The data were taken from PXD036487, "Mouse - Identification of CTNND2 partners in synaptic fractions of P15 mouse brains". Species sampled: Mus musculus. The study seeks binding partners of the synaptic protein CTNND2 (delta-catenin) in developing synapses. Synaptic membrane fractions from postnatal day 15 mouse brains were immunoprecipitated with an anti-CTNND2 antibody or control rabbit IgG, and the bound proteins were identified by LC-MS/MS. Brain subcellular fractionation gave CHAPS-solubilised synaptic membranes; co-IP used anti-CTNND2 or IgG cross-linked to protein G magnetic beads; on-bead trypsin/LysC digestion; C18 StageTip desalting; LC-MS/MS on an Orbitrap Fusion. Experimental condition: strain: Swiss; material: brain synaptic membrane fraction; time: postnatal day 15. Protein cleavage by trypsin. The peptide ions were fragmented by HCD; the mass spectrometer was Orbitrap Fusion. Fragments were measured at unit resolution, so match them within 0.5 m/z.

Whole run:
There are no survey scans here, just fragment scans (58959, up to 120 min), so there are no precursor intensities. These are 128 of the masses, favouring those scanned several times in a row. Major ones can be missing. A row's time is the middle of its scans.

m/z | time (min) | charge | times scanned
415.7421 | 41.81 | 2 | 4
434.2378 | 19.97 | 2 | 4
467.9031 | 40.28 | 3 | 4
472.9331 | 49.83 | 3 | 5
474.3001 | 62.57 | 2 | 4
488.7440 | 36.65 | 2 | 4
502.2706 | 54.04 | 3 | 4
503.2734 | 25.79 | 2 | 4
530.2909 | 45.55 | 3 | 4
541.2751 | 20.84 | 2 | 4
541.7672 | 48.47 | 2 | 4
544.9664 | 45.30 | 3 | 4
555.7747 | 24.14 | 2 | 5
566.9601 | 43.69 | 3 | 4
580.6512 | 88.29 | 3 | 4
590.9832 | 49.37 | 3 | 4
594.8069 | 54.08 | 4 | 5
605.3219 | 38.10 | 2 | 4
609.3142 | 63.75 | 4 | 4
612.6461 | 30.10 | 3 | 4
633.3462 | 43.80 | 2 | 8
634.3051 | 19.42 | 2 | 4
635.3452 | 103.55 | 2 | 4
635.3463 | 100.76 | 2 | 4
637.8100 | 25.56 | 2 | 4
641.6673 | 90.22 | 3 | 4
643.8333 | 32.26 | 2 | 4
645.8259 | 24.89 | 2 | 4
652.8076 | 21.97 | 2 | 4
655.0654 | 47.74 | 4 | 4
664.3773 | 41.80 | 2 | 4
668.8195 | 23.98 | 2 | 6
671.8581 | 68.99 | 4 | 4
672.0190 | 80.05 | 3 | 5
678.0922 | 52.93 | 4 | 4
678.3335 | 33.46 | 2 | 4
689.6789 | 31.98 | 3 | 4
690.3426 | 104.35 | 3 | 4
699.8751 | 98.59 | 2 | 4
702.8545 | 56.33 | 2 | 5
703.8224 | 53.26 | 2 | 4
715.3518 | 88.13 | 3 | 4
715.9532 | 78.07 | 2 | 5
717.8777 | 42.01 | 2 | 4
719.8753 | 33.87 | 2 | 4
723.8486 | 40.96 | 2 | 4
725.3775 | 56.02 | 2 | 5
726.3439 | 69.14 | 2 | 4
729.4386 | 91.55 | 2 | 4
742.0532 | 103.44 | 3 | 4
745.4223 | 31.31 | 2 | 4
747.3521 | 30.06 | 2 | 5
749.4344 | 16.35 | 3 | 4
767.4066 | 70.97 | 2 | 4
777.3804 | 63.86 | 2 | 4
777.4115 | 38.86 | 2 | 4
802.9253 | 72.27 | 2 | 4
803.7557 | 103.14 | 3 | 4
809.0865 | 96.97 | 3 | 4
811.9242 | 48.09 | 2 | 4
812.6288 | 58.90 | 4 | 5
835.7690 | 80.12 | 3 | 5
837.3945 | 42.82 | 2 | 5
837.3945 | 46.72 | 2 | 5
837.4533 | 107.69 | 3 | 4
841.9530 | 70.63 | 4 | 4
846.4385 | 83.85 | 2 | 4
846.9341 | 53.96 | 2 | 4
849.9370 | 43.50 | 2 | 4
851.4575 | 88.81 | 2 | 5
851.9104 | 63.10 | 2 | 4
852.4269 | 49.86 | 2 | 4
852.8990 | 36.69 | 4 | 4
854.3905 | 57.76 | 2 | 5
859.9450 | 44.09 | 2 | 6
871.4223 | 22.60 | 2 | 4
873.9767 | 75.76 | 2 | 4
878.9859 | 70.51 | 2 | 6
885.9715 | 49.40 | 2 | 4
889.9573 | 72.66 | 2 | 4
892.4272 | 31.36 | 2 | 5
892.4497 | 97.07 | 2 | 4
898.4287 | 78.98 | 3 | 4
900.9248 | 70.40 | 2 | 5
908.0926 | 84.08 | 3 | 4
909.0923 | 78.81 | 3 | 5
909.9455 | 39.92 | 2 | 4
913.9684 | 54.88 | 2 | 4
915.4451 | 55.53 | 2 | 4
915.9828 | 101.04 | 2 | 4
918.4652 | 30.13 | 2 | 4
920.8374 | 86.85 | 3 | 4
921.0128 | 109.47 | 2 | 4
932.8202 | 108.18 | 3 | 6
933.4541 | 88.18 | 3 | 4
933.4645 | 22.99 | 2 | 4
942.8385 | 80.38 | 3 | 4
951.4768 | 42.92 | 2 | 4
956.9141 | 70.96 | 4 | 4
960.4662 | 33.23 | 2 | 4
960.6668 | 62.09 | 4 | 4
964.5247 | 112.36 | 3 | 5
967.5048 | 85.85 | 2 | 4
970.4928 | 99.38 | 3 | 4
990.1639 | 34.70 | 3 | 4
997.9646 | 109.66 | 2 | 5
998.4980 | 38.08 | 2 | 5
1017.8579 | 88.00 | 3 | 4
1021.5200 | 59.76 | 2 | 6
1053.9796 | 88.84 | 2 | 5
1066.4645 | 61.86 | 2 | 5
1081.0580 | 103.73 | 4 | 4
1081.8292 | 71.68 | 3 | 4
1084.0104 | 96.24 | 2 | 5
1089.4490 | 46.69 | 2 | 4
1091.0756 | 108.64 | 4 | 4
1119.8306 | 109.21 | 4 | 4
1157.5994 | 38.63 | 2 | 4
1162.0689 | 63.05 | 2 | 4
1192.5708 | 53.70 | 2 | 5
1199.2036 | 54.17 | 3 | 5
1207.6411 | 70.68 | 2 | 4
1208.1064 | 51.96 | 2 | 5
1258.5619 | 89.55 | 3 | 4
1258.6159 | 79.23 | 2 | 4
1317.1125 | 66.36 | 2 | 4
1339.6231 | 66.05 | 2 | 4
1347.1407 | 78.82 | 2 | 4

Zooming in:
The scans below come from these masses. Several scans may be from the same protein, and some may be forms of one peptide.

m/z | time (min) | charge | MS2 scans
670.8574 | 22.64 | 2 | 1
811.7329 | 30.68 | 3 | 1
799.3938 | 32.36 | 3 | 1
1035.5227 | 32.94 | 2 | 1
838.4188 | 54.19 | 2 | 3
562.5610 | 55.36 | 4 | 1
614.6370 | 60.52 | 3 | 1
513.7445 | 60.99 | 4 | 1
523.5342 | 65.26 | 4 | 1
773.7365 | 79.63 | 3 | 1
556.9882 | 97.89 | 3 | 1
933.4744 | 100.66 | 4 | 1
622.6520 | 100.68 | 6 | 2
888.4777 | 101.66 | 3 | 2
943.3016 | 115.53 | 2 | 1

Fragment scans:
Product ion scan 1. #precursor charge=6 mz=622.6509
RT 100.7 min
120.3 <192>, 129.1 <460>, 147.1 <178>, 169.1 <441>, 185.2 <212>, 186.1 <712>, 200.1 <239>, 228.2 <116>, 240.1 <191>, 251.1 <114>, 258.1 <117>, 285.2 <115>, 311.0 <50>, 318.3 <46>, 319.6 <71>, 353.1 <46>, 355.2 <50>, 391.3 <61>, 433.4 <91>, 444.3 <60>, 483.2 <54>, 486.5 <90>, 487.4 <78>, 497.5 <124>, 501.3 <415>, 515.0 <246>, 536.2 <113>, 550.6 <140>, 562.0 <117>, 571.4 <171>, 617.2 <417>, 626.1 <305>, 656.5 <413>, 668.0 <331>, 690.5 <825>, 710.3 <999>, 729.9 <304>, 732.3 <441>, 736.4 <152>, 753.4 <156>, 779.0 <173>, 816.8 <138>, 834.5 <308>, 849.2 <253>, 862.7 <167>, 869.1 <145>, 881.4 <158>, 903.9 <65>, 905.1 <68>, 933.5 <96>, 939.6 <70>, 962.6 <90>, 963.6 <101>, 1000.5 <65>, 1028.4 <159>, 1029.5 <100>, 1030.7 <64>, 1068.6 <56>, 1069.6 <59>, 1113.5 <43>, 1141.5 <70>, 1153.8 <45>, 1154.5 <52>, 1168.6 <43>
Assignments: 147.1: y1 +K; 501.3: y4 +PEQ; 251.1: y4++; 319.6: y5++ +H; 753.4: y6 +D; 881.4: y7 +Q; 1028.4: y8 +F; 515.0: y8++; 1141.5: y9 +L; 571.4: y9++; 656.5: y11++ +GL; 729.9: y12++ +F; 869.1: y14++ +DY; 779.0: y19+++; 816.8: y20+++ +L; 939.6: y23+++ +CEH; 186.1: b2 +GQ; 285.2: b3 +V; 129.1: y1-H2O; 258.1: y2-NH3; 736.4: y6-NH3; 169.1: b2-NH3; 1000.5: b9-H2O; 1029.5: y8 M+1
Potential peptides:
- GQVLFDRVCEHLNLLEKDYFGLLFQDHPEQK (prob. 99%)
Source protein: Band 4.1-like protein 2 (Epb41l2, O70318)

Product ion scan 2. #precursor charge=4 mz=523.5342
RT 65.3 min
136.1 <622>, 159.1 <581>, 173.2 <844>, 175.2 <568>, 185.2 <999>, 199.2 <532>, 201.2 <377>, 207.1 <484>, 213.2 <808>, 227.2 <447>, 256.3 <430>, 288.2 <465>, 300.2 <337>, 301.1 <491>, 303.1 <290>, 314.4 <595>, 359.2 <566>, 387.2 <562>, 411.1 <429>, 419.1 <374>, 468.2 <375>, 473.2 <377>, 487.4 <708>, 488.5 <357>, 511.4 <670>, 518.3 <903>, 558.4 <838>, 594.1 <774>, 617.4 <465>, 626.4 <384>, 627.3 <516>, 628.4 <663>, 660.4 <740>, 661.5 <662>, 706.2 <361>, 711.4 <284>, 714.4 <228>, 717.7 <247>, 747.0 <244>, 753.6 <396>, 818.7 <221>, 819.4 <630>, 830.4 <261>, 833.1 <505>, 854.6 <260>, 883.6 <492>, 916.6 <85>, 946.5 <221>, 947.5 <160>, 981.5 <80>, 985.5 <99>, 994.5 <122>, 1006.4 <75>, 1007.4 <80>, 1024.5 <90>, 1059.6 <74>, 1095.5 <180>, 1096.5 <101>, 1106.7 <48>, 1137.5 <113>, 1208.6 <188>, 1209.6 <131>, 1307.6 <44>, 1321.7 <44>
Assignments: 175.2: y1 +R; 288.2: y2 +I; 359.2: y3 +A; 487.4: y4 +Q; 558.4: y5 +A; 985.5: y9; 747.0: y14++; 833.1: y16++ +GD; 883.6: y17++ +T; 627.3: y18+++ +I; 660.4: y19+++ +V; 213.2: b2 +IV; 854.6: b9; 1106.7: b11 +DH; 185.2: a2; 1321.7: a13
Potential peptides:
- IVITGDAALDHDQALAQAIR (prob. 99%)
Source protein: Band 4.1-like protein 2 (Epb41l2, O70318)

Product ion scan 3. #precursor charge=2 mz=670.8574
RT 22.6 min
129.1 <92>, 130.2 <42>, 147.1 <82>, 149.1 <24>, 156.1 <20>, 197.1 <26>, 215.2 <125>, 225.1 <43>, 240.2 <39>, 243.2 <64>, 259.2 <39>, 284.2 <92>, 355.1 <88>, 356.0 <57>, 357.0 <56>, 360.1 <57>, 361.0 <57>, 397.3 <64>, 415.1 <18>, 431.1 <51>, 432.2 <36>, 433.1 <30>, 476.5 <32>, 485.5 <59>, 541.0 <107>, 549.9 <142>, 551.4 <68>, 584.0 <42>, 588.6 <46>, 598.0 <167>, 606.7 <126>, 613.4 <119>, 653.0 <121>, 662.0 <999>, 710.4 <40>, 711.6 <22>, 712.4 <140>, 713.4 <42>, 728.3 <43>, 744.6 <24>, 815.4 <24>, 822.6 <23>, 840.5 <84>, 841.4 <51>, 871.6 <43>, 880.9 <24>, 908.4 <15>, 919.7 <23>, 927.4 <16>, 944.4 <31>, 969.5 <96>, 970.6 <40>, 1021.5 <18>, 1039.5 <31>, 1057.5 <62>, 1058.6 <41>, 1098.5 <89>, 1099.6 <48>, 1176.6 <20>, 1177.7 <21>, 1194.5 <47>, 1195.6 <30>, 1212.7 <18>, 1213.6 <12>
Assignments: 147.1: y1 +K; 284.2: y2 +H; 397.3: y3 +L; 613.4: y5 +SE; 712.4: y6 +V; 840.5: y7 +K; 969.5: y8 +E; 1098.5: y9 +E; 549.9: y9++; 606.7: y10++ +L; 243.2: b2 +EL; 728.3: b6; 815.4: b7 +S; 944.4: b8 +E; 1057.5: b9 +L; 1194.5: b10 +H; 129.1: y1-H2O; 541.0: y9-H2O++; 225.1: b2-H2O; 710.4: b6-H2O; 927.4: b8-NH3; 1039.5: b9-H2O; 1176.6: b10-H2O; 1177.7: b10-NH3; 215.2: a2; 662.0: prec-H2O++; 711.6: b6-H2O M+1; 713.4: y6 M+1; 841.4: y7 M+1; 970.6: y8 M+1; 1058.6: b9 M+1; 1099.6: y9 M+1; 1195.6: b10 M+1
Potential peptides:
- ELEEKVSELHK (prob. 99%)
Source protein: Band 4.1-like protein 2 (Epb41l2, O70318)

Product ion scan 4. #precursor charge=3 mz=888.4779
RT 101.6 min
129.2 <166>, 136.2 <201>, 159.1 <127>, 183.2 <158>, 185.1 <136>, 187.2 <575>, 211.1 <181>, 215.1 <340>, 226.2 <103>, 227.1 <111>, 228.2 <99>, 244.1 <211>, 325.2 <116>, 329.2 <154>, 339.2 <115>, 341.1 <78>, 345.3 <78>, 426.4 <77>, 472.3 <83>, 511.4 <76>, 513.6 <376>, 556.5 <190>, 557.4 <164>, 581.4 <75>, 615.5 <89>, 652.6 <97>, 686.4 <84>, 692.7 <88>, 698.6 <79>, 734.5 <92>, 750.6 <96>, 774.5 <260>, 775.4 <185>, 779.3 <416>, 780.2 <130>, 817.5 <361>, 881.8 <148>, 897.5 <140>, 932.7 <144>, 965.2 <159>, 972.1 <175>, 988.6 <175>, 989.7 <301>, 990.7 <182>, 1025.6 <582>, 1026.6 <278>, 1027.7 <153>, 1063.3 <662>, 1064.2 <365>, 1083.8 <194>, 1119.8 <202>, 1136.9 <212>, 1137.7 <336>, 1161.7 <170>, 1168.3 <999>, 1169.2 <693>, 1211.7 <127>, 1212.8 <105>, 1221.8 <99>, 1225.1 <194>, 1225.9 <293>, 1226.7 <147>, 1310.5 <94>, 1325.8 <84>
Assignments: 615.5: y5; 1025.6: y9; 513.6: y9++; 1211.7: y11 +SV; 817.5: y14++ +FQF; 932.7: y16++ +ET; 989.7: y17++ +N; 1063.3: y18++ +F; 1119.8: y19++ +I; 1168.3: y20++ +P; 779.3: y20+++; 1225.1: y21++ +N; 215.1: b2 +TL; 329.2: b3 +N; 426.4: b4 +P; 686.4: b6 +IF; 129.2: y1-H2O; 187.2: a2; 511.4: a5; 1026.6: y9 M+1; 1212.8: y11 M+1
Potential peptides:
- TLNPIFNETFQFSVPLAELAQRK (prob. 90%)
Source protein: Synaptotagmin-3 (Syt3, O35681)

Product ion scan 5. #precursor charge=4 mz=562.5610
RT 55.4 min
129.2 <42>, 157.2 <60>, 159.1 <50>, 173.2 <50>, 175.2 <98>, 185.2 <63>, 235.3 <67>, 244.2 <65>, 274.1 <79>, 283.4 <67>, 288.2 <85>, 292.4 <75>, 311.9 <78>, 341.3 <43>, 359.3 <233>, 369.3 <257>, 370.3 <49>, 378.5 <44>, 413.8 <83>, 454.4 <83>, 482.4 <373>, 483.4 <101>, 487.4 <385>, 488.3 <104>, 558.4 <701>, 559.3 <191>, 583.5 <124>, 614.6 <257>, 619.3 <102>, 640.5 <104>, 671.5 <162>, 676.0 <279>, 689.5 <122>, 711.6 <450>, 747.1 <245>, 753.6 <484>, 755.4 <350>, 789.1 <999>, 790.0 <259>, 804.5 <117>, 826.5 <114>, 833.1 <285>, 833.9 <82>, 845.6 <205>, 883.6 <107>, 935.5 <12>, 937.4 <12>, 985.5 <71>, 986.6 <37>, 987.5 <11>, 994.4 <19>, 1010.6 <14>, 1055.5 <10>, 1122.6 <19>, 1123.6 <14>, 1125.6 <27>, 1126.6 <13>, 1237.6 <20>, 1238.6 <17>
Compared with scan 2, this peptide measures about 156.11 Da heavier. The peaks in common include that scan's y2, y3, y4, y5, y9, y14++, y16++ and y17++. Moved by the same mass: scan 2's b2 to 369.3 (b3 here), b9 to 1010.6 (b10 here).
Assignments: 175.2: y1 +R; 288.2: y2 +I; 359.3: y3 +A; 487.4: y4 +Q; 244.2: y4++; 558.4: y5 +A; 671.5: y6 +L; 985.5: y9 +DQA; 1122.6: y10 +H; 1237.6: y11 +D; 619.3: y11++; 676.0: y12++ +L; 711.6: y13++ +A; 747.1: y14++ +A; 804.5: y15++ +D; 833.1: y16++ +G; 883.6: y17++ +T; 369.3: b3 +RIV; 185.2: b3++; 482.4: b4 +I; 583.5: b5 +T; 292.4: b5++; 640.5: b6 +G; 755.4: b7 +D; 378.5: b7++; 826.5: b8 +A; 413.8: b8++; 1010.6: b10 +AL; 1125.6: b11 +D; 689.5: b13++ +HD; 753.6: b14++ +Q; 789.1: b15++ +A; 845.6: b16++ +L; 157.2: y1-H2O; 129.2: a1; 454.4: a4; 370.3: b3 M+1; 483.4: b4 M+1; 488.3: y4 M+1; 559.3: y5 M+1; 986.6: y9 M+1; 1123.6: y10 M+1; 1126.6: b11 M+1; 1238.6: y11 M+1
Potential peptides:
- RIVITGDAALDHDQALAQAIR (prob. 99%)
Source protein: Band 4.1-like protein 2 (Epb41l2, O70318)

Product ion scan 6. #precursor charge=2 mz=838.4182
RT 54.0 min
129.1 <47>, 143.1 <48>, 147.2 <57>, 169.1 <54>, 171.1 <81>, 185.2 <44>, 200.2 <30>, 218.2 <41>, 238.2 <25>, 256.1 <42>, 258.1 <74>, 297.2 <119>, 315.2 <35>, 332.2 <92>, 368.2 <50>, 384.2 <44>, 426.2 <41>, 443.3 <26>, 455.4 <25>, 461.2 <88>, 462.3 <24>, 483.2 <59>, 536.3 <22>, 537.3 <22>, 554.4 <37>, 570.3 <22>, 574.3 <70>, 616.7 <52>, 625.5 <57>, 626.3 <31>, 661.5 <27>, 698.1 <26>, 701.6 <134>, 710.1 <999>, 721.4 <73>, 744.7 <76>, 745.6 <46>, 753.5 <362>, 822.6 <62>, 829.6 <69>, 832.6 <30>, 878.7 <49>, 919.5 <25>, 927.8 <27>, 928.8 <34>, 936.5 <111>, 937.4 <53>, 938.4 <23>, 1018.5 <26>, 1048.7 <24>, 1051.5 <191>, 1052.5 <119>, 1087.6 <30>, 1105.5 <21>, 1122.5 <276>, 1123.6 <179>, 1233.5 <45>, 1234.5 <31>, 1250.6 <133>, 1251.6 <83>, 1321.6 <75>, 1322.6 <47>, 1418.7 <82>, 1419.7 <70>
Assignments: 147.2: y1 +K; 218.2: y2 +A; 332.2: y3 +N; 461.2: y4 +E; 574.3: y5 +L; 721.4: y6 +F; 936.5: y8 +SQ; 1051.5: y9 +D; 1122.5: y10 +A; 1250.6: y11 +Q; 1321.6: y12 +A; 661.5: y12++; 1418.7: y13 +P; 710.1: y13++; 753.5: y14++ +S; 171.1: b2 +GL; 258.1: b3 +S; 426.2: b5 +PA; 554.4: b6 +Q; 129.1: y1-H2O; 315.2: y3-NH3; 443.3: y4-H2O; 919.5: y8-NH3; 1105.5: y10-NH3; 1233.5: y11-NH3; 536.3: b6-H2O; 143.1: a2; 829.6: prec-H2O++; 462.3: y4 M+1; 1052.5: y9 M+1; 1123.6: y10 M+1; 1234.5: y11-NH3 M+1; 1251.6: y11 M+1; 1322.6: y12 M+1; 1419.7: y13 M+1
Potential peptides:
- GLSPAQADSQFLENAK (prob. 99%)
Source protein: Band 4.1-like protein 2 (Epb41l2, O70318)

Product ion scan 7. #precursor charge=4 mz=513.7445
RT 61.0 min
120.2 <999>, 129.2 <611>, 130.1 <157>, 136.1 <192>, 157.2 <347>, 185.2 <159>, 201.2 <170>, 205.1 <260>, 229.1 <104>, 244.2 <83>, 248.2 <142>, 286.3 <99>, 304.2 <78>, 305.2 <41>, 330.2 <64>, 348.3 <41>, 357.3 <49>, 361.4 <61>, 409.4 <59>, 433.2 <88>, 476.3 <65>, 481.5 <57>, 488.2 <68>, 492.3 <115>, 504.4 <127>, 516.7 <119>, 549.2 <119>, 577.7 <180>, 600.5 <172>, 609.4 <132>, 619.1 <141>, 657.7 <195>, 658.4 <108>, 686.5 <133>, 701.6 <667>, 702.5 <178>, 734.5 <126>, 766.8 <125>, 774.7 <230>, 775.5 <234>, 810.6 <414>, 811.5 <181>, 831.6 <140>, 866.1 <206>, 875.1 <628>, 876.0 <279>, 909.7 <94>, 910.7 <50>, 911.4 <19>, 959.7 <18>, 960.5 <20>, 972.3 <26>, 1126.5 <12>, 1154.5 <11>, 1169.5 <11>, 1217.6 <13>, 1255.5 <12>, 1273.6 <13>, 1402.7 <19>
Assignments: none
Potential peptides: no peptide assigned

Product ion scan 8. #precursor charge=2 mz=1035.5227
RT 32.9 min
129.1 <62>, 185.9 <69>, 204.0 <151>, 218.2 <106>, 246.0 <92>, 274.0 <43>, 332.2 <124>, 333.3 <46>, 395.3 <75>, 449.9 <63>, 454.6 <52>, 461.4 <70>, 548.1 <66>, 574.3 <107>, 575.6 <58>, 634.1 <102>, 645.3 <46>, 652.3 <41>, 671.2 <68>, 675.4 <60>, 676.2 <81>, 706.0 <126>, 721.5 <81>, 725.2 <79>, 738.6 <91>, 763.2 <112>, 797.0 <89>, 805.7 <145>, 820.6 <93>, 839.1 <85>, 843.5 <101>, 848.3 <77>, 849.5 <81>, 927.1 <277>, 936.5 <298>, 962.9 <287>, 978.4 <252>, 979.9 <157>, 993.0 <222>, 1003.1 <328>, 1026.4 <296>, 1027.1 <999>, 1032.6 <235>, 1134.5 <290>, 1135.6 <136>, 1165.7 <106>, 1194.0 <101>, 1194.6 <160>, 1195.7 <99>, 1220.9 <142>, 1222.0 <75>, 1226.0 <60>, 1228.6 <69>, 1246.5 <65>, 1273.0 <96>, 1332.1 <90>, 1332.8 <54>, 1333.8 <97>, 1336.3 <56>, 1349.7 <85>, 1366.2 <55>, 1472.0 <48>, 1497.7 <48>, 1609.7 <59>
Relative to scan 6, this peptide measures about 394.21 Da heavier. Shared peaks include that scan's y2, y3, y4, y5, y6 and y8. Shifted by that mass: scan 6's b3 to 652.3 (b6 here), b5 to 820.6 (b8 here).
Assignments: 218.2: y2 +AK; 332.2: y3 +N; 461.4: y4 +E; 574.3: y5 +L; 721.5: y6 +F; 849.5: y7 +Q; 936.5: y8 +S; 395.3: b3 +THR; 652.3: b6 +GLS; 820.6: b8 +PA; 1134.5: b11 +QAD; 1349.7: b13 +SQ; 675.4: b13++; 1609.7: b15 +FL; 927.1: b17++ +EN; 129.1: y1-H2O; 1026.4: prec-H2O++; 1135.6: b11 M+1
Potential peptides:
- THRGLSPAQADSQFLENAK (prob. 99%)
Source protein: Band 4.1-like protein 2 (Epb41l2, O70318)

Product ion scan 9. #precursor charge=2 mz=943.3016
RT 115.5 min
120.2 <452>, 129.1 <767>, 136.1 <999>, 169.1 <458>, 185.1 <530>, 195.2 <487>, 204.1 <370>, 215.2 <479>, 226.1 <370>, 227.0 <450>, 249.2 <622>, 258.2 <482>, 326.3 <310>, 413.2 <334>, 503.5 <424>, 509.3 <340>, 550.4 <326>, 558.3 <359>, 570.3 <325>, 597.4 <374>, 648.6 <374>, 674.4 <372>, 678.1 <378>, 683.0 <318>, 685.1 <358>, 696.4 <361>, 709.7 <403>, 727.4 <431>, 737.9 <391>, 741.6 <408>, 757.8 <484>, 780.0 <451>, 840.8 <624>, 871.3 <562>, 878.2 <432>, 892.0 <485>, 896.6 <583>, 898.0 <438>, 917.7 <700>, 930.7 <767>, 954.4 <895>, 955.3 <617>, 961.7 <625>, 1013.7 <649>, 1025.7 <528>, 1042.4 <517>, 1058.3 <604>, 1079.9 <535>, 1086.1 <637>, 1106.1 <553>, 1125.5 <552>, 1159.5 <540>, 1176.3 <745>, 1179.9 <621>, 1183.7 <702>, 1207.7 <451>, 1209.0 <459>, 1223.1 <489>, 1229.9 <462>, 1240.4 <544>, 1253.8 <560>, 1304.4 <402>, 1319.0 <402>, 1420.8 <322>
Assignments: none
Potential peptides: no peptide assigned

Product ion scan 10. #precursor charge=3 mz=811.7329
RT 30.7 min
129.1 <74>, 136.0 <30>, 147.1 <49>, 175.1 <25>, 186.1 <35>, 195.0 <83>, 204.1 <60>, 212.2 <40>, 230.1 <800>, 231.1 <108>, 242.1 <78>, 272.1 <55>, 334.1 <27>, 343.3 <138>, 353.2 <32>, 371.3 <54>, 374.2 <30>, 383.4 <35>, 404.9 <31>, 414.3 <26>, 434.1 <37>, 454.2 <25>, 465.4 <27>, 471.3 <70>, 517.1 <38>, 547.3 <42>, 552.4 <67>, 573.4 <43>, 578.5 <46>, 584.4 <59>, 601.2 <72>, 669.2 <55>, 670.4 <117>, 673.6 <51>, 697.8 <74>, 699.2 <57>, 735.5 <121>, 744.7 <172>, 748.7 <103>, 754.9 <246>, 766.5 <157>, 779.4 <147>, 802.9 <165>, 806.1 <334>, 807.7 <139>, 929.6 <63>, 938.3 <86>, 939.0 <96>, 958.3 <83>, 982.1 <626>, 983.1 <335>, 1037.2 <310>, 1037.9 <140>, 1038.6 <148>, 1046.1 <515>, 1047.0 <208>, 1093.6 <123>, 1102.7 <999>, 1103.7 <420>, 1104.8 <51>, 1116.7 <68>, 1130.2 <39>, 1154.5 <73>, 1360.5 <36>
Assignments: 147.1: y1 +K; 374.2: y3 +RA; 601.2: y5 +LN; 766.5: y13++; 938.3: y16++ +QES; 982.1: y17++ +S; 1046.1: y18++ +Q; 697.8: y18+++; 1102.7: y19++ +I; 735.5: y19+++; 230.1: b2 +TQ; 343.3: b3 +I; 673.6: b12++; 129.1: y1-H2O; 584.4: y5-NH3; 929.6: y16-H2O++; 1037.2: y18-H2O++; 1093.6: y19-H2O++; 212.2: b2-H2O; 454.2: b4-NH3; 669.2: b6-NH3; 806.1: prec-H2O+++
Potential peptides:
- TQIQSQESDLKSQEDDLNRAK (prob. 99%)
Source protein: Epidermal growth factor receptor substrate 15-like 1 (Eps15l1, Q60902)

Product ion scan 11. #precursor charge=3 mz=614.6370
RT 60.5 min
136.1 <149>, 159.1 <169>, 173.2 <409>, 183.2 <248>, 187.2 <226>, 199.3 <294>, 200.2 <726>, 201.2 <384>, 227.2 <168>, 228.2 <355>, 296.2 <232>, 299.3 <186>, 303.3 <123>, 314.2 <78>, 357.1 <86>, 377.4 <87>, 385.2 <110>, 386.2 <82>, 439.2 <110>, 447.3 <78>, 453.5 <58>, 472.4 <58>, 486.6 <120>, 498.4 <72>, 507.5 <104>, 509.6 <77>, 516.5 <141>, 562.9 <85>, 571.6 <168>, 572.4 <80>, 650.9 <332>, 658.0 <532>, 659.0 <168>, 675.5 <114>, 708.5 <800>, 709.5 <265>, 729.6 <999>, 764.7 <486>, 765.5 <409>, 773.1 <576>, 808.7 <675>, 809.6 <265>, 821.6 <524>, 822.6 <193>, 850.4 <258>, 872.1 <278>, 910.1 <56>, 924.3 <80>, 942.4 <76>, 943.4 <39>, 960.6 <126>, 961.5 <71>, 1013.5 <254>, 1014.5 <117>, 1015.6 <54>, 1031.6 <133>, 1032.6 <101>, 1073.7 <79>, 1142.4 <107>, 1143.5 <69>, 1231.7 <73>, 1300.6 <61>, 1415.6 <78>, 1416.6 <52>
Assignments: 303.3: y2 +KR; 850.4: y7; 1013.5: y8 +Y; 507.5: y8++; 1142.4: y9 +E; 571.6: y9++; 1300.6: y11 +GT; 650.9: y11++; 1415.6: y12 +D; 708.5: y12++; 764.7: y13++ +L; 821.6: y14++ +L; 872.1: y15++ +T; 314.2: b3 +VTL; 498.4: y8-H2O++; 562.9: y9-H2O++; 183.2: b2-H2O; 296.2: b3-H2O; 173.2: a2; 136.1: Y immonium; 1014.5: y8 M+1; 1143.5: y9 M+1; 1416.6: y12 M+1
Potential peptides:
- VTLLDGTEYSCDLEKR (prob. 99%)
Source protein: Band 4.1-like protein 2 (Epb41l2, O70318)

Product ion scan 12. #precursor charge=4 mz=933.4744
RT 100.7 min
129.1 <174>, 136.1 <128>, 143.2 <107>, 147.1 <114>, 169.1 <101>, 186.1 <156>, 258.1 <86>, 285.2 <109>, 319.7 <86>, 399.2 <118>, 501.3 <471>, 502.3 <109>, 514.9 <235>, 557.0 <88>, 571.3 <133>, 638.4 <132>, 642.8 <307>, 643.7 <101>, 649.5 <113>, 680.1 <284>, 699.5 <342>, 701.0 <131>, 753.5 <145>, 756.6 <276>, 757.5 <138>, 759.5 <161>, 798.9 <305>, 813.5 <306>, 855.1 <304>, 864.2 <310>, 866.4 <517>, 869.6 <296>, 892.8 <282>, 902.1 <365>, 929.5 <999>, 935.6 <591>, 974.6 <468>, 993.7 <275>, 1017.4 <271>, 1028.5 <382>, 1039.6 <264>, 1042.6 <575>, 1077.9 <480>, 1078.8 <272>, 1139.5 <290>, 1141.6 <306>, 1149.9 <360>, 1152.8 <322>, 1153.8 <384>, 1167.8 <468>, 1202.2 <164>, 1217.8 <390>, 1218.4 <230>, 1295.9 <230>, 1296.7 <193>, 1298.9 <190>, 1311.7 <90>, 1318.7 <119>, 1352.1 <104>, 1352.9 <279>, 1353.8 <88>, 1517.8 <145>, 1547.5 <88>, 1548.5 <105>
Same neutral mass as scan 1, at another charge and at about the same time. Recurring here: that scan's y1, y4, y5++, y6, y8, y8++, y9 and y9++.
Assignments: 147.1: y1 +K; 501.3: y4 +PEQ; 638.4: y5 +H; 319.7: y5++; 753.5: y6 +D; 1028.5: y8 +FQ; 514.9: y8++; 1141.6: y9 +L; 571.3: y9++; 1311.7: y11 +GL; 1167.8: y19++; 1149.9: y28+++; 186.1: b2 +GQ; 285.2: b3 +V; 143.2: b3++; 642.8: b11++; 699.5: b12++ +L; 756.6: b13++ +N; 869.6: b15++ +LL; 1295.9: b22++; 864.2: b22+++; 1352.1: b23++ +L; 902.1: b23+++; 993.7: b25+++ +FQ; 1547.5: b26++ +D; 1077.9: b27+++ +H; 129.1: y1-H2O; 258.1: y2-NH3; 169.1: b2-NH3; 136.1: Y immonium; 502.3: y4 M+1
Potential peptides:
- GQVLFDRVCEHLNLLEKDYFGLLFQDHPEQK (prob. 90%)
Source protein: Band 4.1-like protein 2 (Epb41l2, O70318)

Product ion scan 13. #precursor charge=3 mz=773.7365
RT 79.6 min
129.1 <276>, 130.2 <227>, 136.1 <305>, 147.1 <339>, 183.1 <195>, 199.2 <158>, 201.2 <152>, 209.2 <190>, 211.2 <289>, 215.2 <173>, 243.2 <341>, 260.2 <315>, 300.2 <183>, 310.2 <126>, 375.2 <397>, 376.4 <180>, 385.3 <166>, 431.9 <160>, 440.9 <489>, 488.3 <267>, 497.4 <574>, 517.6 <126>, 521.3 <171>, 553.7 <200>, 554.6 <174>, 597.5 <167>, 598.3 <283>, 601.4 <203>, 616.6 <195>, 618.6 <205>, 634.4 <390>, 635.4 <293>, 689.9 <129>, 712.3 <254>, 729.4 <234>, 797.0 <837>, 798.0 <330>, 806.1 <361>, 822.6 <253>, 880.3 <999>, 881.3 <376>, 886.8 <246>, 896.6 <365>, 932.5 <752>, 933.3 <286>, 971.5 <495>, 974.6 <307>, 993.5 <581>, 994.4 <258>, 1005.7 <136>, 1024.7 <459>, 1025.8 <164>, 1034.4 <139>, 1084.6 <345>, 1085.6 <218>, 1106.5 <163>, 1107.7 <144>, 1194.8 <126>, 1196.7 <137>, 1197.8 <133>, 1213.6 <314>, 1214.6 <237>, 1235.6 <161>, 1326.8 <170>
Assignments: 147.1: y1 +K; 260.2: y2 +L; 375.2: y3 +D; 601.4: y5 +LL; 729.4: y6 +Q; 971.5: y8 +NQ; 1084.6: y9 +L; 1213.6: y10 +E; 1326.8: y11 +L; 880.3: b9; 440.9: b9++; 993.5: b10 +I; 497.4: b10++; 1106.5: b11 +L; 553.7: b11++; 1235.6: b12 +E; 618.6: b12++; 129.1: y1-H2O; 243.2: y2-NH3; 598.3: y10-H2O++; 201.2: a3; 488.3: y4 or b10-H2O++; 881.3: b9 M+1; 994.4: b10 M+1; 1085.6: y9 M+1; 1107.7: b11 M+1; 1214.6: y10 M+1
Potential peptides:
- NGGHEADAQILELNQQLLDLK (prob. 99%)
Source protein: Microtubule-associated protein RP/EB family member 3 (Mapre3, D3Z6G3)

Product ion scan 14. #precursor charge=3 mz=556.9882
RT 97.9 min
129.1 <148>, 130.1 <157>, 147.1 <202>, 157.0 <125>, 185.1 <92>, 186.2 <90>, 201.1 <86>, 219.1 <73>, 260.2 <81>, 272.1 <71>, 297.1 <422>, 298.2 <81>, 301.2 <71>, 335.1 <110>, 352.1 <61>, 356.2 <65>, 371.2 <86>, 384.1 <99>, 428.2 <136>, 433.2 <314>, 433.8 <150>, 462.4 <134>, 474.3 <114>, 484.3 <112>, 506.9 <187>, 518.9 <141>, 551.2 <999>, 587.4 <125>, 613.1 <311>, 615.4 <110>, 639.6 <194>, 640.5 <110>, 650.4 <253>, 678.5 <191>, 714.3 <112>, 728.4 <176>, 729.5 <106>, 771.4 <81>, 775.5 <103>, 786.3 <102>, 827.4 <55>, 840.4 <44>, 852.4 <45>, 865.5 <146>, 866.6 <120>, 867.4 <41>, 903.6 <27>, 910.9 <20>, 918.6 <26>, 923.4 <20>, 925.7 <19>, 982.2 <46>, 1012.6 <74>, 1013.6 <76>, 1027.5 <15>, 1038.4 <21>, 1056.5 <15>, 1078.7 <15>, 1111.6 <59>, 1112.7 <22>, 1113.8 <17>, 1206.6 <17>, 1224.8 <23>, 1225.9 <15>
Assignments: 147.1: y1 +K; 260.2: y2 +L; 615.4: y5 +IEL; 728.4: y6 +L; 865.5: y7 +H; 433.2: y7++; 1012.6: y8 +F; 506.9: y8++; 1111.6: y9 +V; 371.2: y9+++; 1224.8: y10 +I; 613.1: y10++; 678.5: y11++ +M; 771.4: y13++ +GQ; 129.1: y1-H2O; 130.1: y1-NH3; 356.2: y3-NH3; 484.3: y4-H2O; 297.1: b3-NH3; 428.2: b4-NH3; 786.3: b7-H2O; 923.4: b8-H2O; 462.4: b8-H2O++; 518.9: b9-H2O++; 551.2: prec-H2O+++; 729.5: y6 M+1; 1112.7: y9 M+1; 1225.9: y10 M+1
Potential peptides:
- QGQMIVFHLIELLK (prob. 99%)
Source protein: Tyrosine-protein kinase JAK2 (Jak2, Q62120)

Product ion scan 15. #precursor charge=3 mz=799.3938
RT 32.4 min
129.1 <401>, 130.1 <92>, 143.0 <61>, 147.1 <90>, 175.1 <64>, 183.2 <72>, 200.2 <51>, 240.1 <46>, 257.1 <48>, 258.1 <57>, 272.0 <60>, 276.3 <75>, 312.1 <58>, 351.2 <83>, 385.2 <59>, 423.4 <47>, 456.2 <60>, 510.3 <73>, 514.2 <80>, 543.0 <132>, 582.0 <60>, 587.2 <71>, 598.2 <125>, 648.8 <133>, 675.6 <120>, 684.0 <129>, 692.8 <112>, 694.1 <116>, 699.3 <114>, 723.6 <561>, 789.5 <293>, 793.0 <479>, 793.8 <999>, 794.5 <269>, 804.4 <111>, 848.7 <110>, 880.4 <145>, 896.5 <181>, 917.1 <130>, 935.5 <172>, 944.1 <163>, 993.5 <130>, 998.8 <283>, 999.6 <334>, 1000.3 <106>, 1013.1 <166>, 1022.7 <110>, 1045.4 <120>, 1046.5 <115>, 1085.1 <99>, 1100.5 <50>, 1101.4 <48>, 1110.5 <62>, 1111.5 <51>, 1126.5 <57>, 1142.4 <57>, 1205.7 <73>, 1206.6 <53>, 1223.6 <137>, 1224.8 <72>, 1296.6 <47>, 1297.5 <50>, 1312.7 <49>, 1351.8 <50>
Assignments: 147.1: y1 +K; 276.3: y2 +E; 789.5: y7; 1045.4: y9 +QQ; 944.1: y16++; 675.6: y17+++ +H; 723.6: y19+++ +GS; 510.3: b5; 880.4: b8 +QEL; 1110.5: b10 +ET; 1223.6: b11 +L; 1351.8: b12 +K; 804.4: b14++ +QQ; 129.1: y1-H2O; 793.8: prec-H2O+++; 1111.5: b10 M+1; 1224.8: b11 M+1
Potential peptides:
- LDGSHQELETLKQQAGQEQEK (prob. 98%)
Source protein: Outer kinetochore KNL1 complex subunit ZWINT (Zwint, Q9CQU5)

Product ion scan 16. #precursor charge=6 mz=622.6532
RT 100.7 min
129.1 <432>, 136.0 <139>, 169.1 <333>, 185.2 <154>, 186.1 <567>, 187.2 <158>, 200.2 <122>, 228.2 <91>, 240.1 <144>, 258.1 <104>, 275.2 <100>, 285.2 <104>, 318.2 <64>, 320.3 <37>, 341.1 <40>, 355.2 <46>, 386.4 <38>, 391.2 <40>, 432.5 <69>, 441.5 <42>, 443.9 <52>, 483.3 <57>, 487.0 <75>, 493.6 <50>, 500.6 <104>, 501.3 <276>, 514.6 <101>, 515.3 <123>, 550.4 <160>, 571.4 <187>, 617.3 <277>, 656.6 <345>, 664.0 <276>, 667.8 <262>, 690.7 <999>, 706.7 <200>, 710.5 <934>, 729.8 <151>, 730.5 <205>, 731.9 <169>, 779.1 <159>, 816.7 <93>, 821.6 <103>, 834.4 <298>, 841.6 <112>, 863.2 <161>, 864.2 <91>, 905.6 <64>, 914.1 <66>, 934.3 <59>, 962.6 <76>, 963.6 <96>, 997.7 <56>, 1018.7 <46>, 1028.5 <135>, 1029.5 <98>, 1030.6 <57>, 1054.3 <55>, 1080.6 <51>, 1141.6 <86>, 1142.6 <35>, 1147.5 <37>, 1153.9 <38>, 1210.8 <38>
Same neutral mass as scan 12, at another charge and at about the same time. Recurring here: that scan's b2, b3, y4, y8, y9 and y9++.
Assignments: 275.2: y2 +QK; 501.3: y4 +PE; 441.5: y7++ +QDH; 1028.5: y8 +F; 1141.6: y9 +L; 571.4: y9++; 656.6: y11++ +GL; 729.8: y12++ +F; 997.7: y16++; 1054.3: y17++ +L; 186.1: b2 +GQ; 285.2: b3 +V; 1147.5: b10; 934.3: b16++; 1210.8: b20++; 129.1: y1-H2O; 258.1: y2-NH3; 483.3: y4-H2O; 169.1: b2-NH3; 816.7: y20+++ or b7; 136.0: Y immonium; 1029.5: y8 M+1; 1142.6: y9 M+1
Potential peptides:
- GQVLFDRVCEHLNLLEKDYFGLLFQDHPEQK (prob. 99%)
Source protein: Band 4.1-like protein 2 (Epb41l2, O70318)

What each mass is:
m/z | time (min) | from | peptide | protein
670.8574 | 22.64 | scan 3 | ELEEKVSELHK | Epb41l2
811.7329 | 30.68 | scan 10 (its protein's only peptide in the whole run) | TQIQSQESDLKSQEDDLNRAK | Eps15l1 (rests on one peptide)
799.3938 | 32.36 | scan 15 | LDGSHQELETLKQQAGQEQEK | Zwint
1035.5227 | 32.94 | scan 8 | THRGLSPAQADSQFLENAK | Epb41l2
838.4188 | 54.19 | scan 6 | GLSPAQADSQFLENAK | Epb41l2
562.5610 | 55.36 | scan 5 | RIVITGDAALDHDQALAQAIR | Epb41l2
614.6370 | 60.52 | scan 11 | VTLLDGTEYSCDLEKR | Epb41l2
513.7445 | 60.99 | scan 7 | unassigned | -
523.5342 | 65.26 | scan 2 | IVITGDAALDHDQALAQAIR | Epb41l2
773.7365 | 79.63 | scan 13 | NGGHEADAQILELNQQLLDLK | Mapre3
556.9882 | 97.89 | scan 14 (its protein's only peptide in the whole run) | QGQMIVFHLIELLK | Jak2 (rests on one peptide)
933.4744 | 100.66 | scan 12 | GQVLFDRVCEHLNLLEKDYFGLLFQDHPEQK | Epb41l2
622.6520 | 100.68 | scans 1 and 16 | GQVLFDRVCEHLNLLEKDYFGLLFQDHPEQK | Epb41l2
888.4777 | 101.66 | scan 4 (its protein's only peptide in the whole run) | TLNPIFNETFQFSVPLAELAQRK | Syt3 (rests on one peptide)
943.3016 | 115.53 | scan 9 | unassigned | -

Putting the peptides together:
- Scans 1, 2, 3, 5, 6, 8, 11, 12 and 16: 7 peptides of Band 4.1-like protein 2 (Epb41l2, O70318). These scans cover residues 215-230, 233-263, 363-392 and 940-960 of its 988 residues.